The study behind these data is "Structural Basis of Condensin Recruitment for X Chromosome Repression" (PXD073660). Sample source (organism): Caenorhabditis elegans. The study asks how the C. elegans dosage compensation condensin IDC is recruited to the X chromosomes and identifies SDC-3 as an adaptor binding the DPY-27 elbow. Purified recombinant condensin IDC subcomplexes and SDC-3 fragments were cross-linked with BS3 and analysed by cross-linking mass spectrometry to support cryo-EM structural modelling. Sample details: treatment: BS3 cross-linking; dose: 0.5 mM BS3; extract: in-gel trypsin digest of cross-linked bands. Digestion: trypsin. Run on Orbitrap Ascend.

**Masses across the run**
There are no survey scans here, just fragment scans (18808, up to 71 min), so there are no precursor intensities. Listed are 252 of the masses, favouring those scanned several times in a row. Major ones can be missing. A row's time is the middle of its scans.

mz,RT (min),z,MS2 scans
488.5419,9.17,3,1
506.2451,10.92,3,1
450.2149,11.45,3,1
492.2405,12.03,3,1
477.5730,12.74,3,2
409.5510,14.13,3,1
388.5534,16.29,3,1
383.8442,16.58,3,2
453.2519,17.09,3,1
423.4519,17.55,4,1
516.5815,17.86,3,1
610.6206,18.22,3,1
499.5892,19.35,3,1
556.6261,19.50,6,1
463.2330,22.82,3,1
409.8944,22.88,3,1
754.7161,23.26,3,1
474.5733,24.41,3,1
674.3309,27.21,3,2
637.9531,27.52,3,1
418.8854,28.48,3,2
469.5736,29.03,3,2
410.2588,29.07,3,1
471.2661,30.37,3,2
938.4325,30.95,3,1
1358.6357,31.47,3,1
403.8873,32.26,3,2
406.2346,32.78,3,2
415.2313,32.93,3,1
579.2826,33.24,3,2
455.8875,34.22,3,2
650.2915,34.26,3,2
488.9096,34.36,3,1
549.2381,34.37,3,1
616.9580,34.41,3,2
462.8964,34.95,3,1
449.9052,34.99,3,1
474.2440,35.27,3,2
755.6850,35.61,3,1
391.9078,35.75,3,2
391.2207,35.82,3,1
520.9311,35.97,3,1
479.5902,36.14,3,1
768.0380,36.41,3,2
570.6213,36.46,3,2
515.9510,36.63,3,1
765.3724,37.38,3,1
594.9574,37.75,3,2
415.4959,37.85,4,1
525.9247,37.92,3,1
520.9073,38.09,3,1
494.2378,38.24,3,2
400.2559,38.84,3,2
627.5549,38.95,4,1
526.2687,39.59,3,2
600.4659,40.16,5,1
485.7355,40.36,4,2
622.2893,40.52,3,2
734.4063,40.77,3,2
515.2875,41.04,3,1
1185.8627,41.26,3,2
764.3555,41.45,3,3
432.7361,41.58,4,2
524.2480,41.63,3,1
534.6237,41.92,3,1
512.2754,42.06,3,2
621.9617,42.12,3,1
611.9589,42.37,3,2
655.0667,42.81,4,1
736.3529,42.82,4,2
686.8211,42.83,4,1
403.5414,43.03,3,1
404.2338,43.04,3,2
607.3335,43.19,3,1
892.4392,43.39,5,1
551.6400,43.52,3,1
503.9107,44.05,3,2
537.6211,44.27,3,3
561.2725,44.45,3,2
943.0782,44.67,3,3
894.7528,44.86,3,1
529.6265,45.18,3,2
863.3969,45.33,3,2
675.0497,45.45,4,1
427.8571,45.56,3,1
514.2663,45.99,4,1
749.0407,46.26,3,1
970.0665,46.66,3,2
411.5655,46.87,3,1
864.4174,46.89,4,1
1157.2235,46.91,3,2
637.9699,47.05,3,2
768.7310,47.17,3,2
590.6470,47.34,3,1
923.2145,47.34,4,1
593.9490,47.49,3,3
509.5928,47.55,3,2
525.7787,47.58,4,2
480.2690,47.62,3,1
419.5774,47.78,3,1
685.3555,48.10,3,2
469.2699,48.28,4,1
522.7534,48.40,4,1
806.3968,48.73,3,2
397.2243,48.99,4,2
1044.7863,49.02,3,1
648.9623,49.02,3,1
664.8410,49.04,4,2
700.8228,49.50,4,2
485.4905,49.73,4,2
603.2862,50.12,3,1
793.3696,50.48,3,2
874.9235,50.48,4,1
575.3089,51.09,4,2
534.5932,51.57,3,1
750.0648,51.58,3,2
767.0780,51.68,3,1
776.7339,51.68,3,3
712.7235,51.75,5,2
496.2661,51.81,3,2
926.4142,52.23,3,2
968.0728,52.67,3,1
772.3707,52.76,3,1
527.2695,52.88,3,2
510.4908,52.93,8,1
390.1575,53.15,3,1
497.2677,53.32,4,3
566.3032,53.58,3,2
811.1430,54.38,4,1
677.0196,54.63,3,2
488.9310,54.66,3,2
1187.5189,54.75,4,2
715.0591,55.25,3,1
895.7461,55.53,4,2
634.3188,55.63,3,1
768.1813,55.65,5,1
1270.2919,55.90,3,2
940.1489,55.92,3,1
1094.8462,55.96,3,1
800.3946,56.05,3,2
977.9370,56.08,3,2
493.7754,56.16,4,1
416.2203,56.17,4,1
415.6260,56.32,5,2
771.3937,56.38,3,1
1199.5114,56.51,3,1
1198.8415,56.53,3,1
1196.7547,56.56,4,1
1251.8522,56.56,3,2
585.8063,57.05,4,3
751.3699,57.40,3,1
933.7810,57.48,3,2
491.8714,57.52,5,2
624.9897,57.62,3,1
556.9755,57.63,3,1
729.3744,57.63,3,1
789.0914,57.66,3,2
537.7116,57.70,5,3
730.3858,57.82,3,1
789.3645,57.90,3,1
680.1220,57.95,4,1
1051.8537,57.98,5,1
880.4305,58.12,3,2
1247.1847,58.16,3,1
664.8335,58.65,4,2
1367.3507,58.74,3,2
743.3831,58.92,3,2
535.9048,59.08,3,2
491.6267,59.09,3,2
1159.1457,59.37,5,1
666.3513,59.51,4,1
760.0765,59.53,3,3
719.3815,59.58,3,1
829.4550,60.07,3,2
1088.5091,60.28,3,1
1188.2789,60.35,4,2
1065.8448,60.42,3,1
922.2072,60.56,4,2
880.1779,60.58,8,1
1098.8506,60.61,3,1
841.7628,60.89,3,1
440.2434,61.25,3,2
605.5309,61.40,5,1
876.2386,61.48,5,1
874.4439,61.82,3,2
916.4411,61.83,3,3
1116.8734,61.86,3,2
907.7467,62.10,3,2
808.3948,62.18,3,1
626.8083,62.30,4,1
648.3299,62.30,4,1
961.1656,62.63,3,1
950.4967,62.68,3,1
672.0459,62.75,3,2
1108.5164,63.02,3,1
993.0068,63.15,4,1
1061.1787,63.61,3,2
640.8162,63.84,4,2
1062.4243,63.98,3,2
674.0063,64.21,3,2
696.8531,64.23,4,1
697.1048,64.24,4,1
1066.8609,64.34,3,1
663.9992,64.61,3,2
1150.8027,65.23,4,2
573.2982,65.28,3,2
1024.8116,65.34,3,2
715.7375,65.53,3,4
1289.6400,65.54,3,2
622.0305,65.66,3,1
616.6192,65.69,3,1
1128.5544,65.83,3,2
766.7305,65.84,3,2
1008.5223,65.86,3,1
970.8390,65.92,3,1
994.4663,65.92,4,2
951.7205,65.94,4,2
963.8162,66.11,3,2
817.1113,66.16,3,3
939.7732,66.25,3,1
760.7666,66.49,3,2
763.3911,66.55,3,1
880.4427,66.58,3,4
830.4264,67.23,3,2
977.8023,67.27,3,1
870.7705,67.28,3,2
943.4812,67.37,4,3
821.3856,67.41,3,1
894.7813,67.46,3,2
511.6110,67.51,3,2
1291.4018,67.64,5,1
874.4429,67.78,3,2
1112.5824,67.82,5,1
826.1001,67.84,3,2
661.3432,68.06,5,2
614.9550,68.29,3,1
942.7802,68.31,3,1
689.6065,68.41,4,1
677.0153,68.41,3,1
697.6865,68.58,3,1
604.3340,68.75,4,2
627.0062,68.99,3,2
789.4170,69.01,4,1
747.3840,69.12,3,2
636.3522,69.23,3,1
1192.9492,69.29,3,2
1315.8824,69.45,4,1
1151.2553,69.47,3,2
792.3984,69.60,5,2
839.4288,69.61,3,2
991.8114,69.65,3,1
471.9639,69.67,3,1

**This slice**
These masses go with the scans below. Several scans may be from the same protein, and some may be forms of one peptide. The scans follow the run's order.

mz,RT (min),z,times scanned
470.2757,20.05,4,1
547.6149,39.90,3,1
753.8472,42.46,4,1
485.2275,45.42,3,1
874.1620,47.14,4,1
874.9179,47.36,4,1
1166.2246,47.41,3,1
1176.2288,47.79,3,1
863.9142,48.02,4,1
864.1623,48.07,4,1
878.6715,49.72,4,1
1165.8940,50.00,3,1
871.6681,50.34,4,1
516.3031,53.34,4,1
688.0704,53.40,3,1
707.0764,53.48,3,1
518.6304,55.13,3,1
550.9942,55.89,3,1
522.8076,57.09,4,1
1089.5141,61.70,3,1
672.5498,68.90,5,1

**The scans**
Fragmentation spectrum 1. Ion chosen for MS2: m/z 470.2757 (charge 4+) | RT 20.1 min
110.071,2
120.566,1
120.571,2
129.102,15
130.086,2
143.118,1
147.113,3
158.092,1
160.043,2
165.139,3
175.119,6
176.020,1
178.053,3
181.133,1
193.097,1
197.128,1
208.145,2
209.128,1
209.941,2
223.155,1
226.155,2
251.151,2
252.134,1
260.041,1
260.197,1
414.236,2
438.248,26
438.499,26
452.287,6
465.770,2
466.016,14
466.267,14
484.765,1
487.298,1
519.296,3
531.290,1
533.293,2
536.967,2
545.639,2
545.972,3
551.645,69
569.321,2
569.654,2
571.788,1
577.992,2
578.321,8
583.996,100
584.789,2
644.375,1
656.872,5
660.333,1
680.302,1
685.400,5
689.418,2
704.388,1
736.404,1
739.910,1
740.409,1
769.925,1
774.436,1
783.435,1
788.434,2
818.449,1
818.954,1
Best match: KPPSRPTTATRPTAVAAR (strong)
Protein: Condensin complex subunit capg-1 (capg-1, G5EFJ4)
Fragment assignments: 175.119 y1, 487.298 y5, 685.400 y7, 656.872 y13++, 438.248 y13+++, 551.645 y16+++, 583.996 y17+++, 226.155 b2, 519.296 b10++, 158.092 y1-NH3, 769.925 y15-NH3++, 818.449 y16-NH3++, 208.145 b2-H2O, 209.128 b2-NH3, 465.770 precursor-H2O++++, 466.016 precursor-NH3++++, 466.267 precursor-NH3++++ M+1, 818.954 y16-NH3++ M+1

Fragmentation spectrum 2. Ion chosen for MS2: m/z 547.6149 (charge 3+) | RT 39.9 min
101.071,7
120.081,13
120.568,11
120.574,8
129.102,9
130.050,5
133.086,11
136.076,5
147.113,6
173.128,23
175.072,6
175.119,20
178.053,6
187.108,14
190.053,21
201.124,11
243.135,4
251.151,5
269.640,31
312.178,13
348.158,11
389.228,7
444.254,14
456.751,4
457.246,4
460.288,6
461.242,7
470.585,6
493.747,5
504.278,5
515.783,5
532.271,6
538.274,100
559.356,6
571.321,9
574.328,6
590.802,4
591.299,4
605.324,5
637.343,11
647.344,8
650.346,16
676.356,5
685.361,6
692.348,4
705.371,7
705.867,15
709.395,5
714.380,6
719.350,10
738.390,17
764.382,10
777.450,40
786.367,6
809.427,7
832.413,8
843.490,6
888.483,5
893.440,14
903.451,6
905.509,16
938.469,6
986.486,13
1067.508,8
Best match: LSM(+15.99)IIEEATVPEHR (moderate)
Fragment assignments: 175.119 y1, 312.178 y2, 538.274 y4, 269.640 y4++, 637.343 y5, 738.390 y6, 809.427 y7, 938.469 y8, 1067.508 y9, 590.802 y10++, 647.344 y11++, 764.382 y13++, 201.124 b2, 348.158 b3, 461.242 b4, 574.328 b5, 832.413 b7, 903.451 b8, 685.361 b6-H2O, 986.486 b9-H2O, 173.128 a2, 243.135 int. IE, 591.299 y10++ M+1

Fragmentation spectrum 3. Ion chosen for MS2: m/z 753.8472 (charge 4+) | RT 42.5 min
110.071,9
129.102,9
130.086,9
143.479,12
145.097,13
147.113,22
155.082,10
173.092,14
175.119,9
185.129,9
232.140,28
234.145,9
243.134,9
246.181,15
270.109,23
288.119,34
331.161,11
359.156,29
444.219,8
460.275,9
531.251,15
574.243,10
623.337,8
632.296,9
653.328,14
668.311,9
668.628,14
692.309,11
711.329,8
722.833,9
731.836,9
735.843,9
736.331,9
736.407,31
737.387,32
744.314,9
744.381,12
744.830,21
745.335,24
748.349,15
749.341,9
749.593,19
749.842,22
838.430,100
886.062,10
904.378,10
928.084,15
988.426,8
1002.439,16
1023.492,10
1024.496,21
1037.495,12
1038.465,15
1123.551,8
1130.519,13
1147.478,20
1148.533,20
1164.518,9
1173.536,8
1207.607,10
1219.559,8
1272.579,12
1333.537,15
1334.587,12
Best match: unknown

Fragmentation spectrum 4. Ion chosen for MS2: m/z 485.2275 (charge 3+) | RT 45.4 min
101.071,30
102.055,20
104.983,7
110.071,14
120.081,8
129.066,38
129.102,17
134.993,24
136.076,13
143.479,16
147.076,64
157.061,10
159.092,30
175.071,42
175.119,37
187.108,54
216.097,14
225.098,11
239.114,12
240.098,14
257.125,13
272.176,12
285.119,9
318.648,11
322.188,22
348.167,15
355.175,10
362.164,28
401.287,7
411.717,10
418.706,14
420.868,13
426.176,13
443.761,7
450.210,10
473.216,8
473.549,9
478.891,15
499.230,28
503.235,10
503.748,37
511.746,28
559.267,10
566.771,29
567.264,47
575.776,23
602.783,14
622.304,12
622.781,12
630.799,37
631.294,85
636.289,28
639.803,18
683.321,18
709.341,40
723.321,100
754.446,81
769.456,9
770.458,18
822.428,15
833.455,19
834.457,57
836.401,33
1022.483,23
Best match: none found

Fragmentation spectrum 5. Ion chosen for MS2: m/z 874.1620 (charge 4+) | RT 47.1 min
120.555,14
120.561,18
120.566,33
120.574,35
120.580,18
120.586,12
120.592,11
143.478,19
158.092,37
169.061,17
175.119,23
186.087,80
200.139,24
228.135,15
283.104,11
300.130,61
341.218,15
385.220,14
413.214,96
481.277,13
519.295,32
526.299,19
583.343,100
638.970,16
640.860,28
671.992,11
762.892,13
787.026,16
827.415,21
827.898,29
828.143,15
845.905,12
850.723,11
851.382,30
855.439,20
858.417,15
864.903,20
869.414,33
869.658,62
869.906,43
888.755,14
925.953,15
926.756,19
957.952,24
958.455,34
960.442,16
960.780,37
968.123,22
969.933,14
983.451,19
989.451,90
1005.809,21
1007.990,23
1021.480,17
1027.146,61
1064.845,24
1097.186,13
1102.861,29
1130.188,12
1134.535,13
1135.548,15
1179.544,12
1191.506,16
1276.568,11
Best match: NANLISTDIAVDNDVNM(+15.99)EEDDKPGPSRPATVR with an aluminium ion in place of three protons (+23.958 Da); the site is not settled (weak)
Protein: Condensin complex subunit capg-1 (capg-1, G5EFJ4), if the peptide is right
Fragment assignments: 175.119 y1, 519.295 y10++, 583.343 y11++, 640.860 y12++, 762.892 y14++, 827.415 y15++, 957.952 y17++, 638.970 y17+++, 671.992 y18+++, 1191.506 y21++, 1276.568 y23++, 851.382 y23+++, 186.087 b2, 300.130 b3, 413.214 b4, 526.299 b5, 385.220 y7-NH3++, 925.953 y17-CH4SO++, 169.061 b2-NH3, 283.104 b3-NH3, 158.092 a2, 869.658 precursor-H2O++++, 869.906 precursor-NH3++++, 200.139 int. NL-CO, 228.135 int. NL, 341.218 int. NLI, 958.455 y17++ M+1

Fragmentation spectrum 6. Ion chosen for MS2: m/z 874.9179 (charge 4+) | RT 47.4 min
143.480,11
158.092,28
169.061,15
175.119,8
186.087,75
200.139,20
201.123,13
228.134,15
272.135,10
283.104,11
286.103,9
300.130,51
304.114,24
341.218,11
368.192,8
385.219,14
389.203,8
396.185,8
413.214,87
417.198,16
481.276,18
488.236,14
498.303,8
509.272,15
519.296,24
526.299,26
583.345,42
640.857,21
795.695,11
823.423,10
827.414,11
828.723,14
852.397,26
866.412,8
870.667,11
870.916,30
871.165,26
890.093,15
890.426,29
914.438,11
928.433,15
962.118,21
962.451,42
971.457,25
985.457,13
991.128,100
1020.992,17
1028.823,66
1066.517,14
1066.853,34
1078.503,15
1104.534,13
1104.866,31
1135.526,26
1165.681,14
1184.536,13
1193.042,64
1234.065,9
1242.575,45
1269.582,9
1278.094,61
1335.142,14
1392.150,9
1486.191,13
Best match: unknown

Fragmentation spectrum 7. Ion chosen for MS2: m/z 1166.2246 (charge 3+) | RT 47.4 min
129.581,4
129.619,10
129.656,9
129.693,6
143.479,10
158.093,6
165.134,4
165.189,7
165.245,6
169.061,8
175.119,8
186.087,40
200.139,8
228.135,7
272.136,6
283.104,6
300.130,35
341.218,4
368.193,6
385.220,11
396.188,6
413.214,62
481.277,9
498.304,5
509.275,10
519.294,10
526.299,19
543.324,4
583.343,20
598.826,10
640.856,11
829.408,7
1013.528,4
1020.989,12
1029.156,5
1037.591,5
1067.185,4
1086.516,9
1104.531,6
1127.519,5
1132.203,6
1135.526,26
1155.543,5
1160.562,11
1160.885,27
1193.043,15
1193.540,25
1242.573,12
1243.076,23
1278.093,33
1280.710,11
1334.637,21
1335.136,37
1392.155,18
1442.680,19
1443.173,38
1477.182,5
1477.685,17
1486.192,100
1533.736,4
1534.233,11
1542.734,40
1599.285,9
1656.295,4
Best match: none found

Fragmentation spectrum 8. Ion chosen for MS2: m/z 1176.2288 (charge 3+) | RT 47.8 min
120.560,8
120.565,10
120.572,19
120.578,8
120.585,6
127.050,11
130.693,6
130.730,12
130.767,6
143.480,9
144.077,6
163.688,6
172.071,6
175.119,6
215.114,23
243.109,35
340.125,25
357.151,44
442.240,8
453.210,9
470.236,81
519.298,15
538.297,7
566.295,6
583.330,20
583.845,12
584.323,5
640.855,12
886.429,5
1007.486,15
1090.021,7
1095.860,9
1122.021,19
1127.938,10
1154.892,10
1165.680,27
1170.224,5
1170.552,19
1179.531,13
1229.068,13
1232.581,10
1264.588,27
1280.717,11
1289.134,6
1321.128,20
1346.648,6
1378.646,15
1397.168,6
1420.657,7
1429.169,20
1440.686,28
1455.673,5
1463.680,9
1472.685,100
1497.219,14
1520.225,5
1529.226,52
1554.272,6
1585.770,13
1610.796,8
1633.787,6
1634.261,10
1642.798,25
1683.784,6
Best match: (+57.02)-NANLISTDIAVDNDVNM(+15.99)EEDDKPGPSRPATVR (strong)
Protein: Condensin complex subunit capg-1 (capg-1, G5EFJ4)
Fragment assignments: 175.119 y1, 519.298 y10++, 1165.680 y11, 1280.717 y12, 640.855 y12++, 1007.486 y18++, 1122.021 y20++, 1179.531 y21++, 1229.068 y22++, 1264.588 y23++, 1321.128 y24++, 1378.646 y25++, 1429.169 y26++, 1472.685 y27++, 1529.226 y28++, 1585.770 y29++, 1642.798 y30++, 172.071 b1, 243.109 b2, 357.151 b3, 470.236 b4, 886.429 b8, 1090.021 y20-CH4SO++, 1232.581 y23-CH4SO++, 1289.134 y24-CH4SO++, 1346.648 y25-CH4SO++, 1397.168 y26-CH4SO++, 1420.657 y26-NH3++, 1440.686 y27-CH4SO++, 1463.680 y27-H2O++, 1497.219 y28-CH4SO++, 1520.225 y28-H2O++, 1610.796 y30-CH4SO++, 1633.787 y30-H2O++, 1634.261 y30-NH3++, 340.125 b3-NH3, 453.210 b4-NH3, 566.295 b5-NH3, 144.077 a1, 215.114 a2, 442.240 a4, 1154.892 precursor-CH4SO+++, 1170.224 precursor-H2O+++, 1170.552 precursor-NH3+++

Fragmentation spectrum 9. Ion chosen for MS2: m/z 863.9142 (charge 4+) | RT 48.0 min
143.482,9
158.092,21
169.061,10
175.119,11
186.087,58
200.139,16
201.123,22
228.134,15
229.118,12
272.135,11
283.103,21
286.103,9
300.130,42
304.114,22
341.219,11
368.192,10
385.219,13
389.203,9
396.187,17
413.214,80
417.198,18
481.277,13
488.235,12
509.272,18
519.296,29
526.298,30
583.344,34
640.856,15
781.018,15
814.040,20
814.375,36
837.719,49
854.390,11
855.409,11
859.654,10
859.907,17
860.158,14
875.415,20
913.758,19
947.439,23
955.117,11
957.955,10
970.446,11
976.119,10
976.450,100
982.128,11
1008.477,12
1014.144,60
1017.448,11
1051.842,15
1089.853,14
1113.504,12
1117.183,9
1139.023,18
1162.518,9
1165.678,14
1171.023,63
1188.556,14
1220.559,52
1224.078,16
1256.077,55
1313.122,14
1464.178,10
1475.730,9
Relative to scan 8, this peptide measures about 74.04 Da lighter. The peaks in common include scan 8's y1, y10++, y11 and y12++.
Best match: NANLISTDIAVDN(-17.03)DVNM(+15.99)EEDDKPGPSRPATVR (moderate)
Protein: Condensin complex subunit capg-1 (capg-1, G5EFJ4), if the peptide is right
Fragment assignments: 175.119 y1, 519.296 y10++, 1165.678 y11, 583.344 y11++, 640.856 y12++, 957.955 y17++, 1113.504 y20++, 1171.023 y21++, 781.018 y21+++, 1220.559 y22++, 814.040 y22+++, 1256.077 y23++, 837.719 y23+++, 875.415 y24+++, 913.758 y25+++, 947.439 y26+++, 1464.178 y27++, 976.450 y27+++, 1014.144 y28+++, 1051.842 y29+++, 1089.853 y30+++, 186.087 b2, 300.130 b3, 413.214 b4, 526.298 b5, 385.219 y7-NH3++, 1139.023 y21-CH4SO++, 1162.518 y21-NH3++, 1188.556 y22-CH4SO++, 1224.078 y23-CH4SO++, 169.061 b2-NH3, 283.103 b3-NH3, 396.187 b4-NH3, 509.272 b5-NH3, 158.092 a2, 272.135 a3, 859.654 precursor-NH3++++, 200.139 int. NL-CO, 201.123 int. IS, 228.134 int. NL, 229.118 int. DI, 286.103 int. STD-H2O, 304.114 int. STD, 341.219 int. NLI, 417.198 int. ISTD, 814.375 y22+++ M+1, 859.907 precursor-NH3++++ M+1, 860.158 precursor-NH3++++ M+2

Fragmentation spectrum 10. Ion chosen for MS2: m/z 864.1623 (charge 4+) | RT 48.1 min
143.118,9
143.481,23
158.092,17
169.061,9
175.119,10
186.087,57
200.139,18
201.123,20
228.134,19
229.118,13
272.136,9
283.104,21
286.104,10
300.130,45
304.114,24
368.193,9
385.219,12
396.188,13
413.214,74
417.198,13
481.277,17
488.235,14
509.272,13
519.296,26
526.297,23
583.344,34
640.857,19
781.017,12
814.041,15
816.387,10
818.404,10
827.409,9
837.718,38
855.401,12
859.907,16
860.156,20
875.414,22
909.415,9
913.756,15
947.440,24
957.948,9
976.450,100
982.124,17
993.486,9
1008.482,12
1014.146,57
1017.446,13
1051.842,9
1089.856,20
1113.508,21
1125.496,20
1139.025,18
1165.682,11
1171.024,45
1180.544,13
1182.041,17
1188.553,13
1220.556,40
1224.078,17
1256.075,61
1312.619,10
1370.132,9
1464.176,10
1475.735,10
Relative to scan 8, this peptide measures about 73.04 Da lighter. The peaks in common include scan 8's y1, y10++, y11 and y12++.
Best match: NANLISTDIAVDNDVNMEEDDKPGPSRPATVR (strong)
Protein: Condensin complex subunit capg-1 (capg-1, G5EFJ4)
Fragment assignments: 175.119 y1, 519.296 y10++, 1165.682 y11, 583.344 y11++, 640.857 y12++, 827.409 y15++, 186.087 b2, 300.130 b3, 413.214 b4, 526.297 b5, 385.219 y7-NH3++, 818.404 y15-H2O++, 169.061 b2-NH3, 283.104 b3-NH3, 396.188 b4-NH3, 509.272 b5-NH3, 158.092 a2, 272.136 a3, 859.907 precursor-NH3++++, 286.104 int. STD-H2O, 304.114 int. STD, 417.198 int. ISTD, 860.156 precursor-NH3++++ M+1

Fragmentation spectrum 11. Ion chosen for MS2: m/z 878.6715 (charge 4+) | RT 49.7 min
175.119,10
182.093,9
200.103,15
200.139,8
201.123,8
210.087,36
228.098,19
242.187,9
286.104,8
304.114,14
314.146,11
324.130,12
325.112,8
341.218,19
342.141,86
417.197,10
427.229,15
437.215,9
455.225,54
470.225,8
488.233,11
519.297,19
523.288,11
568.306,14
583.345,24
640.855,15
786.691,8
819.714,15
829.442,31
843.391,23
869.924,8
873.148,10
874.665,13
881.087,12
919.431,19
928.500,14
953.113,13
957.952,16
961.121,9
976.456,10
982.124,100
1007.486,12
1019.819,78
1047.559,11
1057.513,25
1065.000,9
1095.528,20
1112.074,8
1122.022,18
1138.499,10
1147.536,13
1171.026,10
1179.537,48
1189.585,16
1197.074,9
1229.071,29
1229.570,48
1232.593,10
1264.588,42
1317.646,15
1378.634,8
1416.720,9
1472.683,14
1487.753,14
Compared with scan 8, this peptide measures about 15.01 Da lighter. Shared peaks include that scan's y12++, y18++, y20++, y21++, y22++, y23++, y25++ and y27++. Moved by the same mass: scan 8's b2 to 228.098, b3 to 342.141, b4 to 455.225.
Best match: (+42.01)-NANLISTDIAVDNDVNM(+15.99)EEDDKPGPSRPATVR (moderate)
Protein: Condensin complex subunit capg-1 (capg-1, G5EFJ4), if the peptide is right
Fragment assignments: 175.119 y1, 519.297 y10++, 583.345 y11++, 640.855 y12++, 957.952 y17++, 1007.486 y18++, 1065.000 y19++, 1122.022 y20++, 1179.537 y21++, 786.691 y21+++, 1229.071 y22++, 819.714 y22+++, 1264.588 y23++, 843.391 y23+++, 881.087 y24+++, 1378.634 y25++, 919.431 y25+++, 953.113 y26+++, 1472.683 y27++, 982.124 y27+++, 1019.819 y28+++, 1057.513 y29+++, 1095.528 y30+++, 228.098 b2, 342.141 b3, 455.225 b4, 568.306 b5, 1147.536 y21-CH4SO++, 1171.026 y21-NH3++, 1197.074 y22-CH4SO++, 1232.593 y23-CH4SO++, 210.087 b2-H2O, 324.130 b3-H2O, 325.112 b3-NH3, 437.215 b4-H2O, 200.103 a2, 314.146 a3, 427.229 a4, 201.123 int. IS, 286.104 int. STD-H2O, 304.114 int. STD, 341.218 int. NLI, 417.197 int. ISTD, 1229.570 y22++ M+1

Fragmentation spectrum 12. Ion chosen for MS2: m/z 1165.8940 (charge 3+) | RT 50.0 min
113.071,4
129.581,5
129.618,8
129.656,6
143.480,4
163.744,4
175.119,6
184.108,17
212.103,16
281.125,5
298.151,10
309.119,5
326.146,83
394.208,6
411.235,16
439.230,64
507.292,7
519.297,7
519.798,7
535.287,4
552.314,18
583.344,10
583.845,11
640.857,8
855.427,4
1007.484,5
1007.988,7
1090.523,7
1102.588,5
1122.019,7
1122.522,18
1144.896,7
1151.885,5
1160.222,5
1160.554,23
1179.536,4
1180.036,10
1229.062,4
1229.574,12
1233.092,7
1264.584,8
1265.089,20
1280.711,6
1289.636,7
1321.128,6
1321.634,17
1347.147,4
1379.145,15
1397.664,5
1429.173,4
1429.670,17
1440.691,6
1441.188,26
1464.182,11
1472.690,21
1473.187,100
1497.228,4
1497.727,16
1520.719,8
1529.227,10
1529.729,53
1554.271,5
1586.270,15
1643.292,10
Best match: (+26.02)-NANLISTDIAVDNDVNM(+15.99)EEDDKPGPSRPATVR (weak)
Protein: Condensin complex subunit capg-1 (capg-1, G5EFJ4), if the peptide is right
Fragment assignments: 175.119 y1, 519.297 y10++, 583.344 y11++, 1280.711 y12, 640.857 y12++, 1007.484 y18++, 1122.019 y20++, 1179.536 y21++, 1229.062 y22++, 1264.584 y23++, 1321.128 y24++, 1429.173 y26++, 1472.690 y27++, 1529.227 y28++, 212.103 b2, 326.146 b3, 439.230 b4, 552.314 b5, 855.427 b8, 1440.691 y27-CH4SO++, 1464.182 y27-NH3++, 1497.228 y28-CH4SO++, 1520.719 y28-NH3++, 309.119 b3-NH3, 535.287 b5-NH3, 113.071 a1, 184.108 a2, 298.151 a3, 411.235 a4, 1160.222 precursor-NH3+++, 519.798 y10++ M+1, 583.845 y11++ M+1, 1007.988 y18++ M+1, 1122.522 y20++ M+1, 1180.036 y21++ M+1, 1265.089 y23++ M+1, 1321.634 y24++ M+1

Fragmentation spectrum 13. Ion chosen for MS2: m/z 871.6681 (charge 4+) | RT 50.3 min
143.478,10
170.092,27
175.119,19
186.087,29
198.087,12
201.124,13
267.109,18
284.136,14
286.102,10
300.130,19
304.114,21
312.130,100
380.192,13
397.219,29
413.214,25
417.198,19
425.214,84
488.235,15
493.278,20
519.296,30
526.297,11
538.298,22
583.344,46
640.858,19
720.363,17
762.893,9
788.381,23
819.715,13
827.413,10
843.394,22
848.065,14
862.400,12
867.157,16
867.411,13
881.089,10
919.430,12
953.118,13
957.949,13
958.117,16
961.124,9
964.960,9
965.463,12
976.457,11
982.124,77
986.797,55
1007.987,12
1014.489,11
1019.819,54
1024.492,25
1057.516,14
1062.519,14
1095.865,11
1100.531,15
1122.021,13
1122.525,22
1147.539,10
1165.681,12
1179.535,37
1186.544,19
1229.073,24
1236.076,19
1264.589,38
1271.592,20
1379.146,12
Best match: none found

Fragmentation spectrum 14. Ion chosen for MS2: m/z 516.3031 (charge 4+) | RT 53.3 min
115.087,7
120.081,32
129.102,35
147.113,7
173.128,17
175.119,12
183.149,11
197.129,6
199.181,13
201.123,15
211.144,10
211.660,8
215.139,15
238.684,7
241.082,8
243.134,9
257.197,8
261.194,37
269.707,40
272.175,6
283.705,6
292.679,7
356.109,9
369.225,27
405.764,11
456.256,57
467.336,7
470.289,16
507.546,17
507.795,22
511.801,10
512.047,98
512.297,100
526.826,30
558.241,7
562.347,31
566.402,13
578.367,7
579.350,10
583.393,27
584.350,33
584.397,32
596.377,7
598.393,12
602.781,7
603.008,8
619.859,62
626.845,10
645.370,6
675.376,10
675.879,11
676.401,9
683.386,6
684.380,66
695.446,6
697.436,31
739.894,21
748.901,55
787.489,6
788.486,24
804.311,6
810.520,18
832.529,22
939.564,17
Best match: KKPLVEEDALEILKSPPR (very strong)
Protein: Condensin complex subunit capg-1 (capg-1, G5EFJ4)
Fragment assignments: 175.119 y1, 272.175 y2, 369.225 y3, 456.256 y4, 584.350 y5, 292.679 y5++, 697.436 y6, 810.520 y7, 405.764 y7++, 939.564 y8, 470.289 y8++, 526.826 y9++, 562.347 y10++, 619.859 y11++, 684.380 y12++, 748.901 y13++, 645.370 y17+++, 257.197 b2, 129.102 b2++, 467.336 b4, 566.402 b5, 283.705 b5++, 695.446 b6, 626.845 b11++, 683.386 b12++, 675.376 y12-H2O++, 739.894 y13-H2O++, 511.801 precursor-H2O++++, 512.047 precursor-NH3++++, 183.149 int. PL-CO, 211.144 int. PL, 215.139 int. LE-CO, 243.134 int. LE, 512.297 precursor-NH3++++ M+1, 675.879 y12-H2O++ M+1

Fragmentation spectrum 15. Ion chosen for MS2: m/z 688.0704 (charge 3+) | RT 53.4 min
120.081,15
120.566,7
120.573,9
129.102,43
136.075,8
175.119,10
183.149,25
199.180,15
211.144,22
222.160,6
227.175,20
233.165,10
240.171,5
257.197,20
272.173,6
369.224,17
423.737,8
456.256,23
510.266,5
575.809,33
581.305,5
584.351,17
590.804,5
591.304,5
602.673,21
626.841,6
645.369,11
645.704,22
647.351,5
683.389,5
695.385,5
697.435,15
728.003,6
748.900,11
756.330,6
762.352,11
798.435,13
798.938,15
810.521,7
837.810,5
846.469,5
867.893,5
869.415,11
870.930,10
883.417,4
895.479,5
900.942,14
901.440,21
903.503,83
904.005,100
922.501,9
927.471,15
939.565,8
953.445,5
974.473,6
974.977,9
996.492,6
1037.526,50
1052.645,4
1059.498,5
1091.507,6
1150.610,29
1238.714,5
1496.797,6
The same neutral mass as scan 14, in a different charge state and at about the same time. Recurring here: that scan's y3, y4, y5, y6, y7, y8, y13++ and y17+++.
Best match: KKPLVEEDALEILKSPPR (very strong)
Protein: Condensin complex subunit capg-1 (capg-1, G5EFJ4)
Fragment assignments: 175.119 y1, 272.173 y2, 369.224 y3, 456.256 y4, 584.351 y5, 697.435 y6, 810.521 y7, 939.565 y8, 1052.645 y9, 1238.714 y11, 1496.797 y13, 748.900 y13++, 798.435 y14++, 903.503 y16++, 602.673 y16+++, 645.369 y17+++, 257.197 b2, 129.102 b2++, 626.841 b11++, 683.389 b12++, 846.469 y15-NH3++, 240.171 b2-NH3, 645.704 y17+++ M+1, 798.938 y14++ M+1, 904.005 y16++ M+1

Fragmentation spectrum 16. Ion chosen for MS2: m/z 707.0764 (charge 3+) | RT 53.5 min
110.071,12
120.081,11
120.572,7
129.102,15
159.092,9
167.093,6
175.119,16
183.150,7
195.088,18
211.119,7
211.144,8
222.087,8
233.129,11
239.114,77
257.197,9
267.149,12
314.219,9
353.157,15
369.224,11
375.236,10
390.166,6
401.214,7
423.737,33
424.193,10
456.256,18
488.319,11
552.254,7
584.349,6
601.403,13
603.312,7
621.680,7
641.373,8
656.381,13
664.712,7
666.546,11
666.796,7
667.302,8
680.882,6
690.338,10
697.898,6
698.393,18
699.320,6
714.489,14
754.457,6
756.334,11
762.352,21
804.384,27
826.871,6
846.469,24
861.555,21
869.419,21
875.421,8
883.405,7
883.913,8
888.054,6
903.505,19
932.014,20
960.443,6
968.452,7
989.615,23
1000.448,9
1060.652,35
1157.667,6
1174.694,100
Best match: KKPLVEEDALEILK(+57.02)SPPR (very weak)
Protein: Condensin complex subunit capg-1 (capg-1, G5EFJ4), if the peptide is right
Fragment assignments: 175.119 y1, 369.224 y3, 456.256 y4, 641.373 y5, 754.457 y6, 932.014 y16++, 621.680 y16+++, 257.197 b2, 129.102 b2++

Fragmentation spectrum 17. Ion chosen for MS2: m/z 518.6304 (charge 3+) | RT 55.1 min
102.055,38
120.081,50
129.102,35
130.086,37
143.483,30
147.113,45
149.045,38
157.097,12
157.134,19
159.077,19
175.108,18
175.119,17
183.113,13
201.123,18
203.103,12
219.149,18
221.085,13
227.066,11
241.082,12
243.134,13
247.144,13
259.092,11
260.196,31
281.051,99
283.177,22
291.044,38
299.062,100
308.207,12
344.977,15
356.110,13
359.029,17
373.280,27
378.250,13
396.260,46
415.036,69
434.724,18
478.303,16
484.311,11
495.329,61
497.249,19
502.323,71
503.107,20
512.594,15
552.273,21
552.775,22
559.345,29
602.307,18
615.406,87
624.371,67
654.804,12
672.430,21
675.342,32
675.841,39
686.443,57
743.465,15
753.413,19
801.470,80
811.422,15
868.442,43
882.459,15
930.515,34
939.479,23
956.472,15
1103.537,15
Best match: (+57.02)-KPLVEEDALEILK (weak); K(+57.02)PLVEEDALEILK (very weak)
Same sequence; the site is what is uncertain.
Protein: Condensin complex subunit capg-1 (capg-1, G5EFJ4), if the peptide is right
Fragment assignments for the leading candidate: 147.113 y1, 260.196 y2, 373.280 y3, 502.323 y4, 615.406 y5, 308.207 y5++, 686.443 y6, 801.470 y7, 930.515 y8, 283.177 b2, 396.260 b3, 495.329 b4, 624.371 b5, 753.413 b6, 868.442 b7, 434.724 b7++, 939.479 b8, 129.102 y1-H2O, 130.086 y1-NH3, 484.311 y4-H2O, 378.250 b3-H2O, 478.303 b4-NH3, 241.082 int. EE-H2O, 243.134 int. LE, 259.092 int. EE, 102.055 Imm-E

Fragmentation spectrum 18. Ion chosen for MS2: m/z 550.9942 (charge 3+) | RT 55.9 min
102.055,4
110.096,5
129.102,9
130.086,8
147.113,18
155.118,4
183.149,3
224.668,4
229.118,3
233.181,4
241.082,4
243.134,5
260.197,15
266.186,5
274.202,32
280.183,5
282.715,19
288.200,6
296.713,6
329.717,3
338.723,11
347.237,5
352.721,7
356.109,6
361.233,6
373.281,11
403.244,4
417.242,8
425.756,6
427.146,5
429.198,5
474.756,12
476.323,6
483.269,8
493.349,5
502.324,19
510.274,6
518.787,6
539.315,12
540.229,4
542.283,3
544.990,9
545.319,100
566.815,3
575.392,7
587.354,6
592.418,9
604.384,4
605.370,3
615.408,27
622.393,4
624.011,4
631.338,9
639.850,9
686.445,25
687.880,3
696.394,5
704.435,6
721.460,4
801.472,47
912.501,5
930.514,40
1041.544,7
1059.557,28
Best match: (+26.02)-KKPLVEEDALEILK (strong)
Protein: Condensin complex subunit capg-1 (capg-1, G5EFJ4)
Fragment assignments: 147.113 y1, 260.197 y2, 373.281 y3, 502.324 y4, 615.408 y5, 686.445 y6, 801.472 y7, 930.514 y8, 1059.557 y9, 155.118 b1, 493.349 b4, 592.418 b5, 296.713 b5++, 721.460 b6, 361.233 b6++, 425.756 b7++, 483.269 b8++, 518.787 b9++, 639.850 b11++, 696.394 b12++, 129.102 y1-H2O, 130.086 y1-NH3, 912.501 y8-H2O, 1041.544 y9-H2O, 266.186 b2-NH3, 476.323 b4-NH3, 575.392 b5-NH3, 288.200 b5-NH3++, 704.435 b6-NH3, 352.721 b6-NH3++, 417.242 b7-NH3++, 474.756 b8-NH3++, 510.274 b9-NH3++, 566.815 b10-NH3++, 631.338 b11-NH3++, 687.880 b12-NH3++, 544.990 precursor-H2O+++, 545.319 precursor-NH3+++, 229.118 int. VE, 243.134 int. LE, 429.198 int. EDAL, 102.055 Imm-E

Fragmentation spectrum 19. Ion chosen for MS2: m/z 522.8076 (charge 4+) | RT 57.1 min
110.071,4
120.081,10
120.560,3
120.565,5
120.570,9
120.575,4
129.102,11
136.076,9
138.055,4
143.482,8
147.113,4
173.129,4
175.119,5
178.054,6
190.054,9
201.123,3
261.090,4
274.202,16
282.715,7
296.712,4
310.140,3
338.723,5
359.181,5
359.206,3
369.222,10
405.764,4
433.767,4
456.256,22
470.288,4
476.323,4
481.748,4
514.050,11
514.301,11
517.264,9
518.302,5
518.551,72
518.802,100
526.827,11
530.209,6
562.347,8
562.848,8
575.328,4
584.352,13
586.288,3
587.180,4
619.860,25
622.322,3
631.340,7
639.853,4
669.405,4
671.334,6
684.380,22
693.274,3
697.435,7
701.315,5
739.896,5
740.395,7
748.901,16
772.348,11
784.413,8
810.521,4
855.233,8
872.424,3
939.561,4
Best match: no peptide assigned

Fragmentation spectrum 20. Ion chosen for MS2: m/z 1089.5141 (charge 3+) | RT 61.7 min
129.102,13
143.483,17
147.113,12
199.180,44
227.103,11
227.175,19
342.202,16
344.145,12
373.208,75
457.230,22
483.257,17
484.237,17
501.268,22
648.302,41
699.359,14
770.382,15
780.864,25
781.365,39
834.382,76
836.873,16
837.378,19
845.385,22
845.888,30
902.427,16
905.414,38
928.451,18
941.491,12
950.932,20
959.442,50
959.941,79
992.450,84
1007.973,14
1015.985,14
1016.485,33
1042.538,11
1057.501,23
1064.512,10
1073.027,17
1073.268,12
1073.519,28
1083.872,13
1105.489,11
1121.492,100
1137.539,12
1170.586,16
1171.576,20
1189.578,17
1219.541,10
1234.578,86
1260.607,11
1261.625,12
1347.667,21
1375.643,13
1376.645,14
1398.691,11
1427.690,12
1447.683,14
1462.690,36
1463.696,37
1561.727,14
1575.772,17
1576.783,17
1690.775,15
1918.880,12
Best match: IIDDLENKTMADNAELDIFESAWMQPEK (weak)
Fragment assignments: 147.113 y1, 373.208 y3, 501.268 y4, 1105.489 y9, 227.175 b2, 342.202 b3, 457.230 b4, 699.359 b6, 941.491 b8, 1042.538 b9, 837.378 b15++, 1007.973 b18++, 1189.578 b21++, 1447.683 b25++, 129.102 y1-H2O, 483.257 y4-H2O, 484.237 y4-NH3, 959.442 y8-NH3, 1234.578 y10-H2O, 1462.690 y12-H2O, 1575.772 y13-H2O, 1073.027 b19-NH3++, 1137.539 b20-NH3++, 199.180 a2, 344.145 int. IDD, 1463.696 y12-H2O M+1, 1576.783 y13-H2O M+1

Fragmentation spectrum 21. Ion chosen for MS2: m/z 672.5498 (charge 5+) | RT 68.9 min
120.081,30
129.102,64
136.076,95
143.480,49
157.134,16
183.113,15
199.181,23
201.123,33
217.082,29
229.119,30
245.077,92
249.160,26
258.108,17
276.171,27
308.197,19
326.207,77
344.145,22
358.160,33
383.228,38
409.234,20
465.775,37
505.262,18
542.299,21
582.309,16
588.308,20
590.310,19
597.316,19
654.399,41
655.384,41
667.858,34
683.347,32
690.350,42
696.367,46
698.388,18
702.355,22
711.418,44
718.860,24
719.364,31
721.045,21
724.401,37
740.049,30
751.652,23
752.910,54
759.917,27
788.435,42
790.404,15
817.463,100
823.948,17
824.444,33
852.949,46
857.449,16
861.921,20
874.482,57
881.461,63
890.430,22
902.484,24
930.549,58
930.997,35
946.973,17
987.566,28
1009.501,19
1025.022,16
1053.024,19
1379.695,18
Best match: no confident match

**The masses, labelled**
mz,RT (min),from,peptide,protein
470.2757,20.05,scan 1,KPPSRPTTATRPTAVAAR,capg-1
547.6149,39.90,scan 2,LSM(+15.99)IIEEATVPEHR (uncertain),-
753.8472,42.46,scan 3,unknown,-
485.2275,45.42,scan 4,unknown,-
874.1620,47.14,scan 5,NANLISTDIAVDNDVNM(+15.99)EEDDKPGPSRPATVR + an aluminium ion in place of three protons (+23.958 Da) (site open) (only a guess),"capg-1, if the peptide is right"
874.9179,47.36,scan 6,unknown,-
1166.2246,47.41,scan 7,unknown,-
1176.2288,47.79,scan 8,(+57.02)-NANLISTDIAVDNDVNM(+15.99)EEDDKPGPSRPATVR,capg-1
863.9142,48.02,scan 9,NANLISTDIAVDN(-17.03)DVNM(+15.99)EEDDKPGPSRPATVR (uncertain),"capg-1, if the peptide is right"
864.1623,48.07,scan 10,NANLISTDIAVDNDVNMEEDDKPGPSRPATVR,capg-1
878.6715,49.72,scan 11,(+42.01)-NANLISTDIAVDNDVNM(+15.99)EEDDKPGPSRPATVR (uncertain),"capg-1, if the peptide is right"
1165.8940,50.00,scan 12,(+26.02)-NANLISTDIAVDNDVNM(+15.99)EEDDKPGPSRPATVR (only a guess),"capg-1, if the peptide is right"
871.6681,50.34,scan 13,unknown,-
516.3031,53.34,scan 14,KKPLVEEDALEILKSPPR,capg-1
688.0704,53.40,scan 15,KKPLVEEDALEILKSPPR,capg-1
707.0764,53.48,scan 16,KKPLVEEDALEILK(+57.02)SPPR (only a guess),"capg-1, if the peptide is right"
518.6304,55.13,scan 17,(+57.02)-KPLVEEDALEILK (only a guess),"capg-1, if the peptide is right"
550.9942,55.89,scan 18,(+26.02)-KKPLVEEDALEILK,capg-1
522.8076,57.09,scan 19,unknown,-
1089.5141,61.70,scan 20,IIDDLENKTMADNAELDIFESAWMQPEK (only a guess),-
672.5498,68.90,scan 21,unknown,-

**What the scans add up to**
- Scans 1, 8, 10, 14, 15 and 18: 4 peptides of Condensin complex subunit capg-1 (capg-1, G5EFJ4). These scans cover residues 1055-1086, 1101-1118 and 1122-1139 of its 1153 residues. Scans 5, 9, 11, 12, 16 and 17 may belong here too.